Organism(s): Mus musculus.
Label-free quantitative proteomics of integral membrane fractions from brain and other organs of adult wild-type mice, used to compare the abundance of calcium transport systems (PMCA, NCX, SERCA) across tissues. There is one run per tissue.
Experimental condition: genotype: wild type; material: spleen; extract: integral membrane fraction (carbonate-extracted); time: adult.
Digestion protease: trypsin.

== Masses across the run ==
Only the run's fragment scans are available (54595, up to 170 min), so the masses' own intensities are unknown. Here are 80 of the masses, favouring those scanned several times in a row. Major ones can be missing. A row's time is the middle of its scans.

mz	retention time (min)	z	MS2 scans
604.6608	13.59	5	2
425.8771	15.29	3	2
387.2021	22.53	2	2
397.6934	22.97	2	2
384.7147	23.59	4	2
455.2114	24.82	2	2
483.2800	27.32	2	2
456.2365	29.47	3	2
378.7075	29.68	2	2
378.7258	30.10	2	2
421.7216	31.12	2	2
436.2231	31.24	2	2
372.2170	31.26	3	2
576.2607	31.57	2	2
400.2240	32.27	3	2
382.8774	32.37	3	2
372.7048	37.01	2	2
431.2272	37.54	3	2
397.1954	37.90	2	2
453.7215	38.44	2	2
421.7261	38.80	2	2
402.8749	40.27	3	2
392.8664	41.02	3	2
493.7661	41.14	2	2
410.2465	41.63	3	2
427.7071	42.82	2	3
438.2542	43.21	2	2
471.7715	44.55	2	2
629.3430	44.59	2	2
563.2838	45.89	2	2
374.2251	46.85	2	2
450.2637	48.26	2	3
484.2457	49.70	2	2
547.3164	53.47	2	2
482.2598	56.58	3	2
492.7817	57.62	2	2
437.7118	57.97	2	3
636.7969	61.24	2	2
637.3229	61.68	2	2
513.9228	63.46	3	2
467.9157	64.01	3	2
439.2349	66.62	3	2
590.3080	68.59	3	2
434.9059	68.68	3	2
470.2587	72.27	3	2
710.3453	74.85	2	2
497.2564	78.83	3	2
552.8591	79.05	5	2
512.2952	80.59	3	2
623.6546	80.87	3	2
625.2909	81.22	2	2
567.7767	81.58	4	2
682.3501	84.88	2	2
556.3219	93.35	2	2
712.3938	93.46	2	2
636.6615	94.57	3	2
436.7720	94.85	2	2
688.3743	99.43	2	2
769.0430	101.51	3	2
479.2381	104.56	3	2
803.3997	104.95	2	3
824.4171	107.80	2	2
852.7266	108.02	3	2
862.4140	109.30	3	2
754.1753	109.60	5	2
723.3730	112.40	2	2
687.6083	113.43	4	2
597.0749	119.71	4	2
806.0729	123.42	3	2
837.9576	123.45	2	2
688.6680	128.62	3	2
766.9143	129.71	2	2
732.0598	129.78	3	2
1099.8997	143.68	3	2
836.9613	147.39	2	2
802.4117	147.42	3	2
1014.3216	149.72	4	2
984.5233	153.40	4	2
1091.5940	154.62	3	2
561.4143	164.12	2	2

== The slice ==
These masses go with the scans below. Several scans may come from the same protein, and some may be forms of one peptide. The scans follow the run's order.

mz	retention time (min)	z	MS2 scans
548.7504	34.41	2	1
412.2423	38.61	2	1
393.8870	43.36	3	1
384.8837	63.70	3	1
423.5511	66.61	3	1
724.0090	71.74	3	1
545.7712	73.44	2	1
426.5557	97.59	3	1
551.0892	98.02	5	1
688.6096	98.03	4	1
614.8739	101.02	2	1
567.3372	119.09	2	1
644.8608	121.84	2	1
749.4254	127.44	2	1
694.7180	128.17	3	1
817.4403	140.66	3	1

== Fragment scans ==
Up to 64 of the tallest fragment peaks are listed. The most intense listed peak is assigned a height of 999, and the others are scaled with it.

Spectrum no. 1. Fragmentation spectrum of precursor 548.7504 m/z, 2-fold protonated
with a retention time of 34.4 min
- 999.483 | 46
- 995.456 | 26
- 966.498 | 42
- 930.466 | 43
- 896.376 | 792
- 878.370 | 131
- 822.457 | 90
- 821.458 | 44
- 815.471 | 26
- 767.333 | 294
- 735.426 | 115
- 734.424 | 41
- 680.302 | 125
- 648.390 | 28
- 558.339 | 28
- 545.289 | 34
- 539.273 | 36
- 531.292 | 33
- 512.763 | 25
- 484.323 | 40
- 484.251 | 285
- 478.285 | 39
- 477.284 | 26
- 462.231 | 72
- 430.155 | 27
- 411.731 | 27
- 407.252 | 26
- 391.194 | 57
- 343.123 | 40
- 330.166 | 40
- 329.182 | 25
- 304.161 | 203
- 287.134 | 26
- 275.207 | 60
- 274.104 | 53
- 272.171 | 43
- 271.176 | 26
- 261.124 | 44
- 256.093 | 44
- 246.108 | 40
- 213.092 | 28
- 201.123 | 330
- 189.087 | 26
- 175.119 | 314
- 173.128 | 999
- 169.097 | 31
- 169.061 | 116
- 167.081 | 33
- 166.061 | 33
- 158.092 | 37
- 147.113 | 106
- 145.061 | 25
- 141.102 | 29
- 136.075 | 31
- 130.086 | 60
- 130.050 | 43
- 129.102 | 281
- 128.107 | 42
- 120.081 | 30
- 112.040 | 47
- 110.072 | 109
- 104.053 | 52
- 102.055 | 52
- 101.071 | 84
Assignments:
  102.055 imm. E
  104.053 imm. M
  158.092 y1-NH3
  173.128 a2
  175.119 y1
  201.123 b2
  246.108 internal SAS
  287.134 y2-NH3
  304.161 y2
  330.166 b3
  391.194 y3
  462.231 y4
  680.302 y6
  767.333 y7
  878.370 y8-H2O
  896.376 y8
  995.456 y9
Candidate peptides:
1. TVESMSASER (almost certain)
Source protein: DENN domain-containing protein 3 (Dennd3, A2RT67)

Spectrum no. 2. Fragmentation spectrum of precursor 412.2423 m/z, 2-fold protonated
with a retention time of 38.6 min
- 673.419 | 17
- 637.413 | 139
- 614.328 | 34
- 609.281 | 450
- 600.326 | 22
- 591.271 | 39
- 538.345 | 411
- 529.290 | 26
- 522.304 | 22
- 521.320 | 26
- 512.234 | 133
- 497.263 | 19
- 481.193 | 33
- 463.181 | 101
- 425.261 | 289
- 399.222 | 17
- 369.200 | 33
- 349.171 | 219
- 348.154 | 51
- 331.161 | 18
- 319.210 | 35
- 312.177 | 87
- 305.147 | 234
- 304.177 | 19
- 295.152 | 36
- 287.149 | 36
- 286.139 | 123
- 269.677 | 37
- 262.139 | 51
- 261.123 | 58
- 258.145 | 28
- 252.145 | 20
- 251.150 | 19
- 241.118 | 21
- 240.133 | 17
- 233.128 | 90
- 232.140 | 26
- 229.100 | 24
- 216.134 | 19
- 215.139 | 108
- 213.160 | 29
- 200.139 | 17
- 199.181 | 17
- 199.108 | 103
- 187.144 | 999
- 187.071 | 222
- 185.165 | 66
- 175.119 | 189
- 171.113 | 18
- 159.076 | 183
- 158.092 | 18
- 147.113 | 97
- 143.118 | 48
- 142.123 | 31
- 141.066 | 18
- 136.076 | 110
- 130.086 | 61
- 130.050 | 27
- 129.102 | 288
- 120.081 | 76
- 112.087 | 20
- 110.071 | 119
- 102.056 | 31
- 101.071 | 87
Assignments:
  110.071 imm. H
  112.087 imm. R-NH3
  158.092 y1-NH3
  159.076 a2
  175.119 y1
  187.071 b2
  258.145 a3
  269.677 y4++
  286.139 b3
  295.152 y2-NH3
  312.177 y2
  319.210 y5++
  399.222 b4
  425.261 y3
  521.320 y4-NH3
  538.345 y4
  637.413 y5
Candidate peptides:
1. DAVIIHR (almost certain)
Source protein: DENN domain-containing protein 3 (Dennd3, A2RT67)

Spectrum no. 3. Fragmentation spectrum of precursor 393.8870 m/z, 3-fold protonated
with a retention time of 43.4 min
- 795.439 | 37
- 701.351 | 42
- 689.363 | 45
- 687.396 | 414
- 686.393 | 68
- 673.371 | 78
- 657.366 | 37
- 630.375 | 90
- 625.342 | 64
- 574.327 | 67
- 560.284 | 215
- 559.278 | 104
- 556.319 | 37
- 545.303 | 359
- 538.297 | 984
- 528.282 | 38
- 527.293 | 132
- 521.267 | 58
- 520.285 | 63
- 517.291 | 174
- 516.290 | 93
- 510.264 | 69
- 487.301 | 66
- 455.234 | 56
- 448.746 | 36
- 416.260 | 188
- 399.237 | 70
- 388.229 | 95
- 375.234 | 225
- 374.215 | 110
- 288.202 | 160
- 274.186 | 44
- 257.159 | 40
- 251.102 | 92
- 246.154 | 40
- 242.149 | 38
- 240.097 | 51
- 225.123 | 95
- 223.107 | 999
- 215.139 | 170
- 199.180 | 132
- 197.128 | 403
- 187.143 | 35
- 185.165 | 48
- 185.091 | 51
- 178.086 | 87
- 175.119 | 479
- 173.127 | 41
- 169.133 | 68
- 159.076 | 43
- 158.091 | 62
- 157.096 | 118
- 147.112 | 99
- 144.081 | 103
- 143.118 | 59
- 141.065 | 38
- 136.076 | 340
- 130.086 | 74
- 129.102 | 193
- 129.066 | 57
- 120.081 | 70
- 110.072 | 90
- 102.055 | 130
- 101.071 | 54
Assignments:
  110.072 imm. H
  129.102 y1-H2O
  130.086 y1-NH3
  147.112 y1
  157.096 a2
  185.091 b2
  448.746 y9++
  455.234 y4
  538.297 y11-NH3++
  625.342 y6
  795.439 y8
Candidate peptides:
1. SPVTGLAVHNGK (almost certain)
Source protein: DENN domain-containing protein 3 (Dennd3, A2RT67)

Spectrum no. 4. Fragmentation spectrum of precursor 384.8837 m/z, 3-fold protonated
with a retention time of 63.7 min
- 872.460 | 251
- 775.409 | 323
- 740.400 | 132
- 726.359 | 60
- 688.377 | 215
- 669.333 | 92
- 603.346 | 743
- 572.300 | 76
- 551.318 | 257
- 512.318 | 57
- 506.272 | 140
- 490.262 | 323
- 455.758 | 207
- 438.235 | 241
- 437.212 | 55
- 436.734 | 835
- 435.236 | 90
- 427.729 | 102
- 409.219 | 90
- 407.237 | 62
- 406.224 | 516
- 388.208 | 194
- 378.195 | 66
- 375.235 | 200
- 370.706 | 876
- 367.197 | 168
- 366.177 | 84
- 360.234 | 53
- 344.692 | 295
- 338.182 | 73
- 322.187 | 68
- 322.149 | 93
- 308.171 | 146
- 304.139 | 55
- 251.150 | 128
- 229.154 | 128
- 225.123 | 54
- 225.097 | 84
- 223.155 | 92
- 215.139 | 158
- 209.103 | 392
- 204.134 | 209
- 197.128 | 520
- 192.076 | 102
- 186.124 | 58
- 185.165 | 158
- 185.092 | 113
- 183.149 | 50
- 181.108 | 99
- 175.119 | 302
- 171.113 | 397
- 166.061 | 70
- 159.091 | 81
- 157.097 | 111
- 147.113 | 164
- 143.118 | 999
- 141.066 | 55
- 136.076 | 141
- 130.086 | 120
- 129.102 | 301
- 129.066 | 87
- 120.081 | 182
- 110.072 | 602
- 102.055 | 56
Assignments:
  102.055 a1
  110.072 imm. H
  175.119 y1
  215.139 a2
  225.123 b2-H2O
  308.171 internal VAH
  322.187 internal AHL
  366.177 internal HLD
  370.706 y6++
  375.235 y3
  406.224 y7++
  437.212 internal AHLD
  455.758 y8++
  490.262 y4
  603.346 y5
  740.400 y6
Candidate peptides:
1. ELVAHLDTVR (almost certain)
Source protein: DENN domain-containing protein 3 (Dennd3, A2RT67)

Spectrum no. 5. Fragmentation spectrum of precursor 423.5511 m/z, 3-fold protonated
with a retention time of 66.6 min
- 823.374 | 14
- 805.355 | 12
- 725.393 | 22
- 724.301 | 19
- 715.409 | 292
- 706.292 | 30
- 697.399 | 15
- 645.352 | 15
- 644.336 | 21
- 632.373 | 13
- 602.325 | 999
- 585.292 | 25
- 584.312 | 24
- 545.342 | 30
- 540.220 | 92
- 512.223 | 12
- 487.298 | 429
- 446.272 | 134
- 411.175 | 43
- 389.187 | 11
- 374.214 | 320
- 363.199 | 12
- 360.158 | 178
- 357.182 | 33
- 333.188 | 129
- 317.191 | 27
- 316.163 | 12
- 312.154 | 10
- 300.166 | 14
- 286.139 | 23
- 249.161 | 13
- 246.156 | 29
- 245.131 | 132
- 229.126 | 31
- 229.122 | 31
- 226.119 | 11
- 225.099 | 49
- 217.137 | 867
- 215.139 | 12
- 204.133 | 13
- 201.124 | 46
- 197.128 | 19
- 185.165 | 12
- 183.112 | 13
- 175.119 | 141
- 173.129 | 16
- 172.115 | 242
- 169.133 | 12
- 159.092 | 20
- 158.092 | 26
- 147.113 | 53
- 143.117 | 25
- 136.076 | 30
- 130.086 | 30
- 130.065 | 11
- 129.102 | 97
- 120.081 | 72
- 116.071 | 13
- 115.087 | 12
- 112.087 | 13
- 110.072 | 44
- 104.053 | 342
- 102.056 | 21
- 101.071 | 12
Assignments:
  102.056 imm. E
  110.072 imm. H
  112.087 imm. R-NH3
  158.092 y1-NH3
  159.092 imm. W
  175.119 y1
  225.099 b2
  229.126 y2-NH3
  246.156 y2
  316.163 y3-NH3
  333.188 y3
  411.175 b3
  446.272 y4
  512.223 a4
  540.220 b4
  545.342 y5
  632.373 y6
  706.292 b6-H2O
  724.301 b6
  805.355 b7-H2O
  823.374 b7
Candidate peptides:
1. SHWEPSVISAR (almost certain)
Source protein: DENN domain-containing protein 3 (Dennd3, A2RT67)

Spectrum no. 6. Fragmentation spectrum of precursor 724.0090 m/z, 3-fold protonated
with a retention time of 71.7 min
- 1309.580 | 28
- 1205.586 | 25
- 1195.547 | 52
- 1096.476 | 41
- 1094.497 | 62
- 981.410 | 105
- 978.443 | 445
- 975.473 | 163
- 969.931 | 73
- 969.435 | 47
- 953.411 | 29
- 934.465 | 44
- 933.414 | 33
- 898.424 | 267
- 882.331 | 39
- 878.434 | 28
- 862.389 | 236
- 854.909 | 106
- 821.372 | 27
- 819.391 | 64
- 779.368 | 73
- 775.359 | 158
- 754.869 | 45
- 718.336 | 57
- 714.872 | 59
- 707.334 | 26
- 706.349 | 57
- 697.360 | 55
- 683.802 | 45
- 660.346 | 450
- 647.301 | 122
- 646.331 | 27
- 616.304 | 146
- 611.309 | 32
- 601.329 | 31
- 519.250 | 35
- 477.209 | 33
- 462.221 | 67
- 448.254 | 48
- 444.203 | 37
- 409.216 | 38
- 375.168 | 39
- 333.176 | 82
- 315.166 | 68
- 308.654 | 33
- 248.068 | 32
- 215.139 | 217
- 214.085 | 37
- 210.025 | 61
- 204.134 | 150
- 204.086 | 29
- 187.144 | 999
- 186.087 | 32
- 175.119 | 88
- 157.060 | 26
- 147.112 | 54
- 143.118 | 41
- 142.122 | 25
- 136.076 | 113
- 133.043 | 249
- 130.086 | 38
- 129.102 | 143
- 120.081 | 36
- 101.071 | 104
Assignments:
  101.071 imm. Q
  129.102 y1-H2O
  130.086 y1-NH3
  133.043 imm. C(cam)
  136.076 imm. Y
  147.112 y1
  186.087 internal GQ
  187.144 a2
  204.134 y2
  215.139 b2
  248.068 internal C[+57.0215]S
  315.166 y3-H2O
  333.176 y3
  375.168 b3
  444.203 y4-H2O
  462.221 y4
  647.301 y6
  697.360 y13++
  718.336 y7
  754.869 y14++
  775.359 y8
  819.391 y15++
  854.909 b16++
  862.389 y9
  898.424 y17++
  933.414 b8
  969.435 y18-H2O++
  969.931 y18-NH3++
  975.473 y10
  978.443 y18++
  1096.476 b9
  1195.547 b10
Candidate peptides:
1. TLC[+57.0215]SAEDRYVLSGAGQEEGK (almost certain)
Source protein: DENN domain-containing protein 3 (Dennd3, A2RT67)

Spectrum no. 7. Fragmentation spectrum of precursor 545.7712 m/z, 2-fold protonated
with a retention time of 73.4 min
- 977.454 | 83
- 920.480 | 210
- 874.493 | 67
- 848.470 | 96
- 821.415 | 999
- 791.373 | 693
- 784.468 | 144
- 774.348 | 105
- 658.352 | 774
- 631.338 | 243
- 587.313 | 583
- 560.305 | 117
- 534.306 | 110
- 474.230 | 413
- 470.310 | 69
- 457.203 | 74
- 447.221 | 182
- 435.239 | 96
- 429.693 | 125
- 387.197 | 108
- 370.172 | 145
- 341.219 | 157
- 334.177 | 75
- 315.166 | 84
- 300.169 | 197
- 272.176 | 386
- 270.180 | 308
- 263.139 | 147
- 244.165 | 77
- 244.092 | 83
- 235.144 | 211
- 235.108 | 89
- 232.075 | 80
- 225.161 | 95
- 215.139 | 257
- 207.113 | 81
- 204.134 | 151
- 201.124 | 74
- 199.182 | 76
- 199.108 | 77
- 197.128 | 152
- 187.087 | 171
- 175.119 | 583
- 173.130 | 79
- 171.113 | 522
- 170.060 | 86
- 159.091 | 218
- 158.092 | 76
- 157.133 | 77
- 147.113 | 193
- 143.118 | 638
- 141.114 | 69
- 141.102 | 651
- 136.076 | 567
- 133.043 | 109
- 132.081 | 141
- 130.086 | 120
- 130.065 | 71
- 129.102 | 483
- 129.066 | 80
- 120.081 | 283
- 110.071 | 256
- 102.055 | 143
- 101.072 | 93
Assignments:
  102.055 imm. E
  129.102 y1-H2O
  130.086 y1-NH3
  133.043 imm. C(cam)
  147.113 y1
  159.091 imm. W
  204.134 y2
  272.176 a2
  300.169 b2
  315.166 y3-H2O
  447.221 y4
  560.305 y5
  631.338 y6
  774.348 y7-NH3
  791.373 y7
  977.454 y8
Candidate peptides:
1. LWC[+57.0215]ALNEGK (almost certain)
Source protein: DENN domain-containing protein 3 (Dennd3, A2RT67)

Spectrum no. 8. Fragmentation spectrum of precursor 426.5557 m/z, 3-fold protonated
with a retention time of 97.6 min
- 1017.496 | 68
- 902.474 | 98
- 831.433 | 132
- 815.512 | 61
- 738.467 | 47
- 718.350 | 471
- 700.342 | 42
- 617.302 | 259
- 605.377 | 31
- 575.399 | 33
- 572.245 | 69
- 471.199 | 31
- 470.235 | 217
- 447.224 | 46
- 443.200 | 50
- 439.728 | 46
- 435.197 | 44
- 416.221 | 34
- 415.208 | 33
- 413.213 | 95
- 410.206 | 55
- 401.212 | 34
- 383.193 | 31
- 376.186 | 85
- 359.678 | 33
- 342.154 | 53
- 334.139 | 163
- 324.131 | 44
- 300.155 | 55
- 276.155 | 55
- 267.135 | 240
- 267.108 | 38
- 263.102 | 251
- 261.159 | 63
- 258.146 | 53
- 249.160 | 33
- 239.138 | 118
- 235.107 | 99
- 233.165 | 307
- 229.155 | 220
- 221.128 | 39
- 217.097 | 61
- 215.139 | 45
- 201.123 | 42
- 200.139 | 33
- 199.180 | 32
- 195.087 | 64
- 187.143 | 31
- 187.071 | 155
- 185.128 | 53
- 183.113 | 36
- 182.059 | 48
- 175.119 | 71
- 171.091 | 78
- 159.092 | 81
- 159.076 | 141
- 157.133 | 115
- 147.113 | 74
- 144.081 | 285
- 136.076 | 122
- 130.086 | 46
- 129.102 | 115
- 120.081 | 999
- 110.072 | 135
Assignments:
  110.072 imm. H
  120.081 imm. F
  129.102 y1-H2O
  130.086 y1-NH3
  147.113 y1
  157.133 internal AL-CO
  159.076 internal DA-CO
  185.128 internal AL
  187.071 internal DA
  187.143 internal LT-CO
  195.087 internal GH
  215.139 internal LT
  233.165 a2
  235.107 internal FD-CO
  258.146 y2-H2O
  261.159 b2
  263.102 internal FD
  267.108 internal HE
  276.155 y2
  300.155 internal DAL
  324.131 internal GHE
  334.139 internal FDA
  342.154 internal FGH
  359.678 y6++
  376.186 b3
  413.213 y3
  416.221 y7++
  443.200 internal TFGH
  447.224 b4
  470.235 y4
  471.199 internal FGHE
  617.302 y5
  700.342 y6-H2O
  718.350 y6
  831.433 y7
  902.474 y8
  1017.496 y9
Candidate peptides:
1. LFDALTFGHEK (almost certain)
Source protein: DENN domain-containing protein 3 (Dennd3, A2RT67)

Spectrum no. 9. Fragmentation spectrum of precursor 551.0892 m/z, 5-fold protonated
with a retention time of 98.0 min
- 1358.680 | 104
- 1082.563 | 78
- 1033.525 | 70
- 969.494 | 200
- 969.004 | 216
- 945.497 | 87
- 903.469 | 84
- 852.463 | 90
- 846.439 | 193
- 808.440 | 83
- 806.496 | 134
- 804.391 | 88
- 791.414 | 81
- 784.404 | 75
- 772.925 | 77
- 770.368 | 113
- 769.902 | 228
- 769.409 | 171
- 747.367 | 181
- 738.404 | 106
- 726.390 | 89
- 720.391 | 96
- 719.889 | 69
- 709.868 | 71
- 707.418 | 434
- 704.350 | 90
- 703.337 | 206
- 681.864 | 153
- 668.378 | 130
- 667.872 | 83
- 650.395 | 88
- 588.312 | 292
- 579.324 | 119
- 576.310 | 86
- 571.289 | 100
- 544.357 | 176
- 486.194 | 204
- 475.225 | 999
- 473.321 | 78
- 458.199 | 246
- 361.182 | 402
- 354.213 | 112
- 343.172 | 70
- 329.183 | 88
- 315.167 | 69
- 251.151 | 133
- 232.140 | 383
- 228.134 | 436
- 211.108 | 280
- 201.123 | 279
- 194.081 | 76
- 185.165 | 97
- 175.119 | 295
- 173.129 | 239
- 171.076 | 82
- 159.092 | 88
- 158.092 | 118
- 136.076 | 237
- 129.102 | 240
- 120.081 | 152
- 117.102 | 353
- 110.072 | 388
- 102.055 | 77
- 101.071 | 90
Assignments:
  101.071 imm. Q
  102.055 imm. E
  110.072 imm. H
  158.092 y1-NH3
  173.129 internal SL-CO
  175.119 y1
  201.123 internal SL
  211.108 b2-NH3
  228.134 b2
  232.140 y2
  251.151 internal LH
  315.167 b3
  329.183 internal QSL
  343.172 y3-H2O
  361.182 y3
  458.199 y4-NH3
  475.225 y4
  571.289 y5-NH3
  576.310 internal PDLHL
  588.312 y5
  703.337 y6
  804.391 y7
  1082.563 b20++
Candidate peptides:
1. VQSLQLHPDLHLAHLSASTDLNEGR (highly likely)
Source protein: DENN domain-containing protein 3 (Dennd3, A2RT67)

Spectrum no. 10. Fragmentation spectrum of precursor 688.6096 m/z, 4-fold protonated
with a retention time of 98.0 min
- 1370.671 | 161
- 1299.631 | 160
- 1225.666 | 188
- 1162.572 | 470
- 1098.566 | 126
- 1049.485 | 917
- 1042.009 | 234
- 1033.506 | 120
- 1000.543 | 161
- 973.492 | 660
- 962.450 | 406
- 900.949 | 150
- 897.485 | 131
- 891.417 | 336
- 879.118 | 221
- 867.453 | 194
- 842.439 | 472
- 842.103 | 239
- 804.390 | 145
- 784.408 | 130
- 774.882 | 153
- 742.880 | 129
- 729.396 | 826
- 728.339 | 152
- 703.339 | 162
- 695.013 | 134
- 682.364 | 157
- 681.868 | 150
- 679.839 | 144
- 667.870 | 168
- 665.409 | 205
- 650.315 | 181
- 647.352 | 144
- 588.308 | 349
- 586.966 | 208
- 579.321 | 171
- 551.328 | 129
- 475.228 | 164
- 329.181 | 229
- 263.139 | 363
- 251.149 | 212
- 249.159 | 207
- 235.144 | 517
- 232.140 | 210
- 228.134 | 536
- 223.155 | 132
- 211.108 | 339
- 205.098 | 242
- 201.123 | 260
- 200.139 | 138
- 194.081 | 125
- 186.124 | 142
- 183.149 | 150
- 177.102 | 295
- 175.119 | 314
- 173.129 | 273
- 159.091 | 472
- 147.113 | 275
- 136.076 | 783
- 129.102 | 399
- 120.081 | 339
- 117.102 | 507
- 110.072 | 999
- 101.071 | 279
The same neutral mass as scan 9, at another charge and at about the same time. Shared peaks include scan 9's b2, y1, y2, y4, y5, y6 and y7.
Assignments:
  101.071 imm. Q
  110.072 imm. H
  173.129 internal SL-CO
  175.119 y1
  200.139 a2
  201.123 internal SL
  211.108 b2-NH3
  223.155 internal LH-CO
  228.134 b2
  232.140 y2
  251.149 internal LH
  329.181 internal QSL
  475.228 y4
  588.308 y5
  647.352 internal PDLHLA
  650.315 y12++
  695.013 y19+++
  703.339 y6
  804.390 y7
  842.103 y23+++
  842.439 y23+++ 13C
  867.453 y16++
  891.417 y8
  962.450 y9
  973.492 y18++
  1033.506 y19-NH3++
  1042.009 y19++
  1049.485 y10
  1098.566 y20++
  1162.572 y11
  1299.631 y12
  1370.671 y13
Candidate peptides:
1. VQSLQLHPDLHLAHLSASTDLNEGR (almost certain)
Source protein: DENN domain-containing protein 3 (Dennd3, A2RT67)

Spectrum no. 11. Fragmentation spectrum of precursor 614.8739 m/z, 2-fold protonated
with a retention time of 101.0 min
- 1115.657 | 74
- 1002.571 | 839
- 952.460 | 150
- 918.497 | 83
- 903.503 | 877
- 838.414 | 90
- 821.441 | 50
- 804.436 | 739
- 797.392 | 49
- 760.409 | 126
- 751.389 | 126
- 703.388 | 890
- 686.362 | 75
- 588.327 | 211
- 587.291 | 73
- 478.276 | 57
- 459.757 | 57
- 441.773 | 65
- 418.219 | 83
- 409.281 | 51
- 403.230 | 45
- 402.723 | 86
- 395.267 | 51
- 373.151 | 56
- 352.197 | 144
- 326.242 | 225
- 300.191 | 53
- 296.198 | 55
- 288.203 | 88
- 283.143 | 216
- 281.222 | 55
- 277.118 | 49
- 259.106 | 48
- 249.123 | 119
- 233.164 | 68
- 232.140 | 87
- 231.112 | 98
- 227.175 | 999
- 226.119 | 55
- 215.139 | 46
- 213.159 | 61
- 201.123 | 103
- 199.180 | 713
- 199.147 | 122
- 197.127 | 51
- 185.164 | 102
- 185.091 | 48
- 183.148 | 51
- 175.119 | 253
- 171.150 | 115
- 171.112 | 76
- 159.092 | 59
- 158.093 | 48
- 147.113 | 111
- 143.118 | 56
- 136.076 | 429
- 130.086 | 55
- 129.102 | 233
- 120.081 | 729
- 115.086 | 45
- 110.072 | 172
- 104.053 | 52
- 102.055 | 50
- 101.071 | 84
Assignments:
  101.071 imm. Q
  120.081 imm. F
  158.093 y1-NH3
  175.119 y1
  185.164 internal LV-CO
  199.180 a2
  201.123 internal VT
  213.159 internal LV
  226.119 internal PQ
  227.175 b2
  300.191 internal VVT
  326.242 b3
  352.197 y6++
  402.723 y7++
  478.276 y4
  686.362 y6-NH3
  703.388 y6
  804.436 y7
  903.503 y8
  1002.571 y9
  1115.657 y10
Candidate peptides:
1. ILVVTPQGFVR (almost certain)
Source protein: DENN domain-containing protein 3 (Dennd3, A2RT67)

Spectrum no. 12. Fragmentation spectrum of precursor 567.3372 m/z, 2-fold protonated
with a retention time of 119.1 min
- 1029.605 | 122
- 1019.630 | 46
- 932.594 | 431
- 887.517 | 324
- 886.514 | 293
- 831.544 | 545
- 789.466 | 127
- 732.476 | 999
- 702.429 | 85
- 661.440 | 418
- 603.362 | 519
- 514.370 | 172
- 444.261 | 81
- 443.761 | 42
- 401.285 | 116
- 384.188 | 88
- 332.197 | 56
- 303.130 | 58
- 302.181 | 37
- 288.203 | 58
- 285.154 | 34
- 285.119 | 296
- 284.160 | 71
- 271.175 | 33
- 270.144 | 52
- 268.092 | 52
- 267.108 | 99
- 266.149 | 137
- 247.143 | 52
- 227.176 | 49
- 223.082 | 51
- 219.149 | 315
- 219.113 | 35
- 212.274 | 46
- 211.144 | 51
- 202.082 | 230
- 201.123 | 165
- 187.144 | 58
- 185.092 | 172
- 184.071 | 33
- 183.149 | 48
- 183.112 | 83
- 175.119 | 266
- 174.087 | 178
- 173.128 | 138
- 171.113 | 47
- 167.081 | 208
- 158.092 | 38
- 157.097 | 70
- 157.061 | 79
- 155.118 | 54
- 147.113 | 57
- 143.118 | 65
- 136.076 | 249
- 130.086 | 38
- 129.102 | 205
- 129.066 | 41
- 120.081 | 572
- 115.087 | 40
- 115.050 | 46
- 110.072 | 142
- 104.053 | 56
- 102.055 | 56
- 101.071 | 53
Assignments:
  120.081 imm. F
  143.118 internal VA-CO
  158.092 y1-NH3
  171.113 internal VA
  173.128 internal TV-CO
  174.087 a2
  175.119 y1
  183.112 internal TV-H2O
  184.071 b2-H2O
  201.123 internal TV
  202.082 b2
  219.113 internal AF
  227.176 internal LL
  271.175 y2-NH3
  285.119 b3-H2O
  288.203 y2
  303.130 b3
  332.197 internal AFL
  384.188 b4-H2O
  401.285 y3
  514.370 y4
  661.440 y5
  732.476 y6
  831.544 y7
  932.594 y8
  1019.630 y9
Candidate peptides:
1. NSTVAFLLLR (almost certain)
Source protein: DENN domain-containing protein 3 (Dennd3, A2RT67)

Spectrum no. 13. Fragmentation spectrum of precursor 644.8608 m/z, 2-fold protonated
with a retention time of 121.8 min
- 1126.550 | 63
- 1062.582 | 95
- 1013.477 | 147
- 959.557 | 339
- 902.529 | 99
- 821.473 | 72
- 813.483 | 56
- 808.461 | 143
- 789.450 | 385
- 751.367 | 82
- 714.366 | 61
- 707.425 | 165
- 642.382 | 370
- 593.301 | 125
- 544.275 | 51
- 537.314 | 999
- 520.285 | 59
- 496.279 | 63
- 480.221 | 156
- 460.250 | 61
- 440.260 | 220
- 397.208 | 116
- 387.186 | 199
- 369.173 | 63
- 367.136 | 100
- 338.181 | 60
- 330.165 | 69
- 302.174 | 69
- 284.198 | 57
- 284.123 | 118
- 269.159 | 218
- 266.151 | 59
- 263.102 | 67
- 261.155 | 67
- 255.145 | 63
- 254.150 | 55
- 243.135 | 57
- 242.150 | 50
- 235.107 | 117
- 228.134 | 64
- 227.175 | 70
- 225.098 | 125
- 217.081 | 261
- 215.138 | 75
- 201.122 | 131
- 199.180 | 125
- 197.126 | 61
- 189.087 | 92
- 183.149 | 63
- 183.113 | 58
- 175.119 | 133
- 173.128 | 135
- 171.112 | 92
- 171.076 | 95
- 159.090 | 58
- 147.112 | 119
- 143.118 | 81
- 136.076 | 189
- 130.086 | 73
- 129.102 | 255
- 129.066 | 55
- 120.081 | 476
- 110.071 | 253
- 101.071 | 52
Assignments:
  120.081 imm. F
  129.102 y1-H2O
  130.086 y1-NH3
  147.112 y1
  189.087 a2
  217.081 b2
  284.123 internal PAD
  284.198 internal IGI
  302.174 a3
  330.165 b3
  369.173 b4-H2O
  387.186 b4
  397.208 internal PADL
  642.382 y6
  789.450 y7
  902.529 y8
  959.557 y9
Candidate peptides:
1. TDIGIFPADLVK (almost certain)
Source protein: DENN domain-containing protein 3 (Dennd3, A2RT67)
Looks chimeric with: DNHLLGTFDLTGIPPAPR/3 at m/z 645.34, with y1 175.119, b3 367.136, y4 440.260, b4 480.221, y5 537.314, b5 593.301, b7 751.367, y8 808.461, b10 1126.550

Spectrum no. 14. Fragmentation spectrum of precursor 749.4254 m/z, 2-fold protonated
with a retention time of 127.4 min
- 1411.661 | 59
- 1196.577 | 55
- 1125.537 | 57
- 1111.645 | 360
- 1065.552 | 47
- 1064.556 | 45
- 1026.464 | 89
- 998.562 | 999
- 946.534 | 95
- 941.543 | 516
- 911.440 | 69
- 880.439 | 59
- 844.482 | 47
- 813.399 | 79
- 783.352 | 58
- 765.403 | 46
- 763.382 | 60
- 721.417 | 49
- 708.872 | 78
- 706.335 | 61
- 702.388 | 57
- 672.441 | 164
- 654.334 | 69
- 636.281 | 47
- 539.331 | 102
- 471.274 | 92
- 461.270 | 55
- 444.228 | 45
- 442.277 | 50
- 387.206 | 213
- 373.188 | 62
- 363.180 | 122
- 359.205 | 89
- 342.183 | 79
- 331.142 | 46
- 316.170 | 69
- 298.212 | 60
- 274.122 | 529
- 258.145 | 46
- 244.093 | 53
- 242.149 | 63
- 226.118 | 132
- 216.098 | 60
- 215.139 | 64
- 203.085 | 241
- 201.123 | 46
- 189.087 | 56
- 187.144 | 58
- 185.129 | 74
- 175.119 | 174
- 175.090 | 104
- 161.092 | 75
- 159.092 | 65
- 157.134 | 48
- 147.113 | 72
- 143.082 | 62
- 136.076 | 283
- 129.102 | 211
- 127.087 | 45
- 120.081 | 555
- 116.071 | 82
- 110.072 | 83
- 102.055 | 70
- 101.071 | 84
Assignments:
  157.134 internal AL-CO
  175.090 a2
  175.119 y1
  185.129 internal AL
  201.123 internal SL
  203.085 b2
  274.122 b3
  298.212 internal ALL
  316.170 internal MAL
  387.206 b4
  471.274 y9++
  672.441 y6
  844.482 y8
  941.543 y9
  998.562 y10
  1111.645 y11
Candidate peptides:
1. AMALLGPGDSLLLAR (almost certain)
Source protein: DENN domain-containing protein 3 (Dennd3, A2RT67)

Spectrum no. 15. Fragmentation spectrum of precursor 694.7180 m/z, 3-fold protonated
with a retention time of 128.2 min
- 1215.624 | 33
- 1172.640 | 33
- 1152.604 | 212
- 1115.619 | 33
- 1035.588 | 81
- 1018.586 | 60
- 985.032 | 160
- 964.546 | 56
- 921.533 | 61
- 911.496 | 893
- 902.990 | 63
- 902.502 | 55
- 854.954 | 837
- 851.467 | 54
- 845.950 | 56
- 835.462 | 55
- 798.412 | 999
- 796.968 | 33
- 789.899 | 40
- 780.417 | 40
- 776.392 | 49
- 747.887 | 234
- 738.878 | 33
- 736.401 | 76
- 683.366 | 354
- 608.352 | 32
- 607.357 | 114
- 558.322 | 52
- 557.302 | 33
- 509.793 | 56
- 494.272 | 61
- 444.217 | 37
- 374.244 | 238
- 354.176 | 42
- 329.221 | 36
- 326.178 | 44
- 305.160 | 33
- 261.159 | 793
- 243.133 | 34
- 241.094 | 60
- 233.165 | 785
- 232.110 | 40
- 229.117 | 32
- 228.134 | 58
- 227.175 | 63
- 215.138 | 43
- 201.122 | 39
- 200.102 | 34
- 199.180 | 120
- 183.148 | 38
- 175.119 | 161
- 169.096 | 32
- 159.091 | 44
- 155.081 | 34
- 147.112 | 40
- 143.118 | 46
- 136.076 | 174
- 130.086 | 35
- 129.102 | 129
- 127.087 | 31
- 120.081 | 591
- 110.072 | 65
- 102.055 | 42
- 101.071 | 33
Assignments:
  102.055 imm. E
  120.081 imm. F
  127.087 internal PG-CO
  136.076 imm. Y
  155.081 internal PG
  175.119 y1
  199.180 internal LL-CO
  201.122 internal VE-CO
  215.138 internal LT
  227.175 internal LL
  229.117 internal VE
  233.165 a2
  243.133 internal EI
  261.159 b2
  305.160 y2-NH3
  374.244 b3
  444.217 internal TEGR
  494.272 y4
  607.357 y5
  683.366 y12++
  736.401 y6
  738.878 y13-H2O++
  747.887 y13++
  789.899 y14-NH3++
  798.412 y14++
  835.462 y7
  845.950 y15-H2O++
  854.954 y15++
  902.990 y16-NH3++
  911.496 y16++
  985.032 y17++
  1152.604 y10
Candidate peptides:
1. LFLLTEGRPGYVEIATFR (almost certain)
Source protein: DENN domain-containing protein 3 (Dennd3, A2RT67)

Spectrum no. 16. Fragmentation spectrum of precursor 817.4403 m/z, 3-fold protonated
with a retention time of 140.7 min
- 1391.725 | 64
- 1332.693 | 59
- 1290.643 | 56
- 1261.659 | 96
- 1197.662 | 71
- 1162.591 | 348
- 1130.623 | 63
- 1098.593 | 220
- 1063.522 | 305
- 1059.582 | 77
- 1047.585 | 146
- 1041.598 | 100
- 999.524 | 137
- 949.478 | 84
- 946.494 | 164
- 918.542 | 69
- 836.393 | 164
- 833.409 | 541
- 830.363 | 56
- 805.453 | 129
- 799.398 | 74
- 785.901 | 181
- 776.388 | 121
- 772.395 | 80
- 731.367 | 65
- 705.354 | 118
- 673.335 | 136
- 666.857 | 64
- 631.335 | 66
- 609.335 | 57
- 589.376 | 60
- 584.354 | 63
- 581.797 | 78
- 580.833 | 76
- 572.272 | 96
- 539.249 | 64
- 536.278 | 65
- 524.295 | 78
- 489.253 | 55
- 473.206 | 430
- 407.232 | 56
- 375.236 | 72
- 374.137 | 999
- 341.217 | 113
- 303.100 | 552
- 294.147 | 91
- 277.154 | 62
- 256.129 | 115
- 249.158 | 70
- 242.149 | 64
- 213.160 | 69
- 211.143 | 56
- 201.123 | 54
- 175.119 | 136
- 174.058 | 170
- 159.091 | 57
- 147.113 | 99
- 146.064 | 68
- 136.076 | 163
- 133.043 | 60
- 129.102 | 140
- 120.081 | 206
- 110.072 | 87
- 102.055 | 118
Assignments:
  102.055 imm. E
  110.072 imm. H
  133.043 imm. C(cam)
  175.119 y1
  242.149 internal LGA
  375.236 y3
  524.295 b10++
  580.833 b11++
  705.354 y6
  776.388 y7
  805.453 b8
  833.409 y8
  918.542 b9
  946.494 y9
  1047.585 b10
  1059.582 y10
  1130.623 y11
  1290.643 y12
  1391.725 b13
Candidate peptides:
1. HLSLPSGLLELC[+57.0215]ALLGASQDSLR (almost certain)
Source protein: DENN domain-containing protein 3 (Dennd3, A2RT67)

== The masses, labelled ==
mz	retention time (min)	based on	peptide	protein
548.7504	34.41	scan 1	TVESMSASER	Dennd3
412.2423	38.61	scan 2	DAVIIHR	Dennd3
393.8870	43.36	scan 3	SPVTGLAVHNGK	Dennd3
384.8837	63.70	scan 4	ELVAHLDTVR	Dennd3
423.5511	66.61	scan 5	SHWEPSVISAR	Dennd3
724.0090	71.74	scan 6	TLC[+57.0215]SAEDRYVLSGAGQEEGK	Dennd3
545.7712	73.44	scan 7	LWC[+57.0215]ALNEGK	Dennd3
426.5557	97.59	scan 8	LFDALTFGHEK	Dennd3
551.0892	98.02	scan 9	VQSLQLHPDLHLAHLSASTDLNEGR	Dennd3
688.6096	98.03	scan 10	VQSLQLHPDLHLAHLSASTDLNEGR	Dennd3
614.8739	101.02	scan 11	ILVVTPQGFVR	Dennd3
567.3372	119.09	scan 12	NSTVAFLLLR	Dennd3
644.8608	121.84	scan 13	TDIGIFPADLVK	Dennd3
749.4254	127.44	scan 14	AMALLGPGDSLLLAR	Dennd3
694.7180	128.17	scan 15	LFLLTEGRPGYVEIATFR	Dennd3
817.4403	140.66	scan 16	HLSLPSGLLELC[+57.0215]ALLGASQDSLR	Dennd3

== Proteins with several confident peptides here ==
- Scans 1, 2, 3, 4, 5, 6, 7, 8, 9, 10, 11, 12, 13, 14, 15 and 16: 15 peptides of DENN domain-containing protein 3 (Dennd3, A2RT67). These scans cover residues 8-30, 175-185, 402-426, 626-640, 668-679, 681-690, 747-764, 827-844, 851-860, 999-1007, 1069-1080, 1133-1143 and 1238-1267 of its 1274 residues.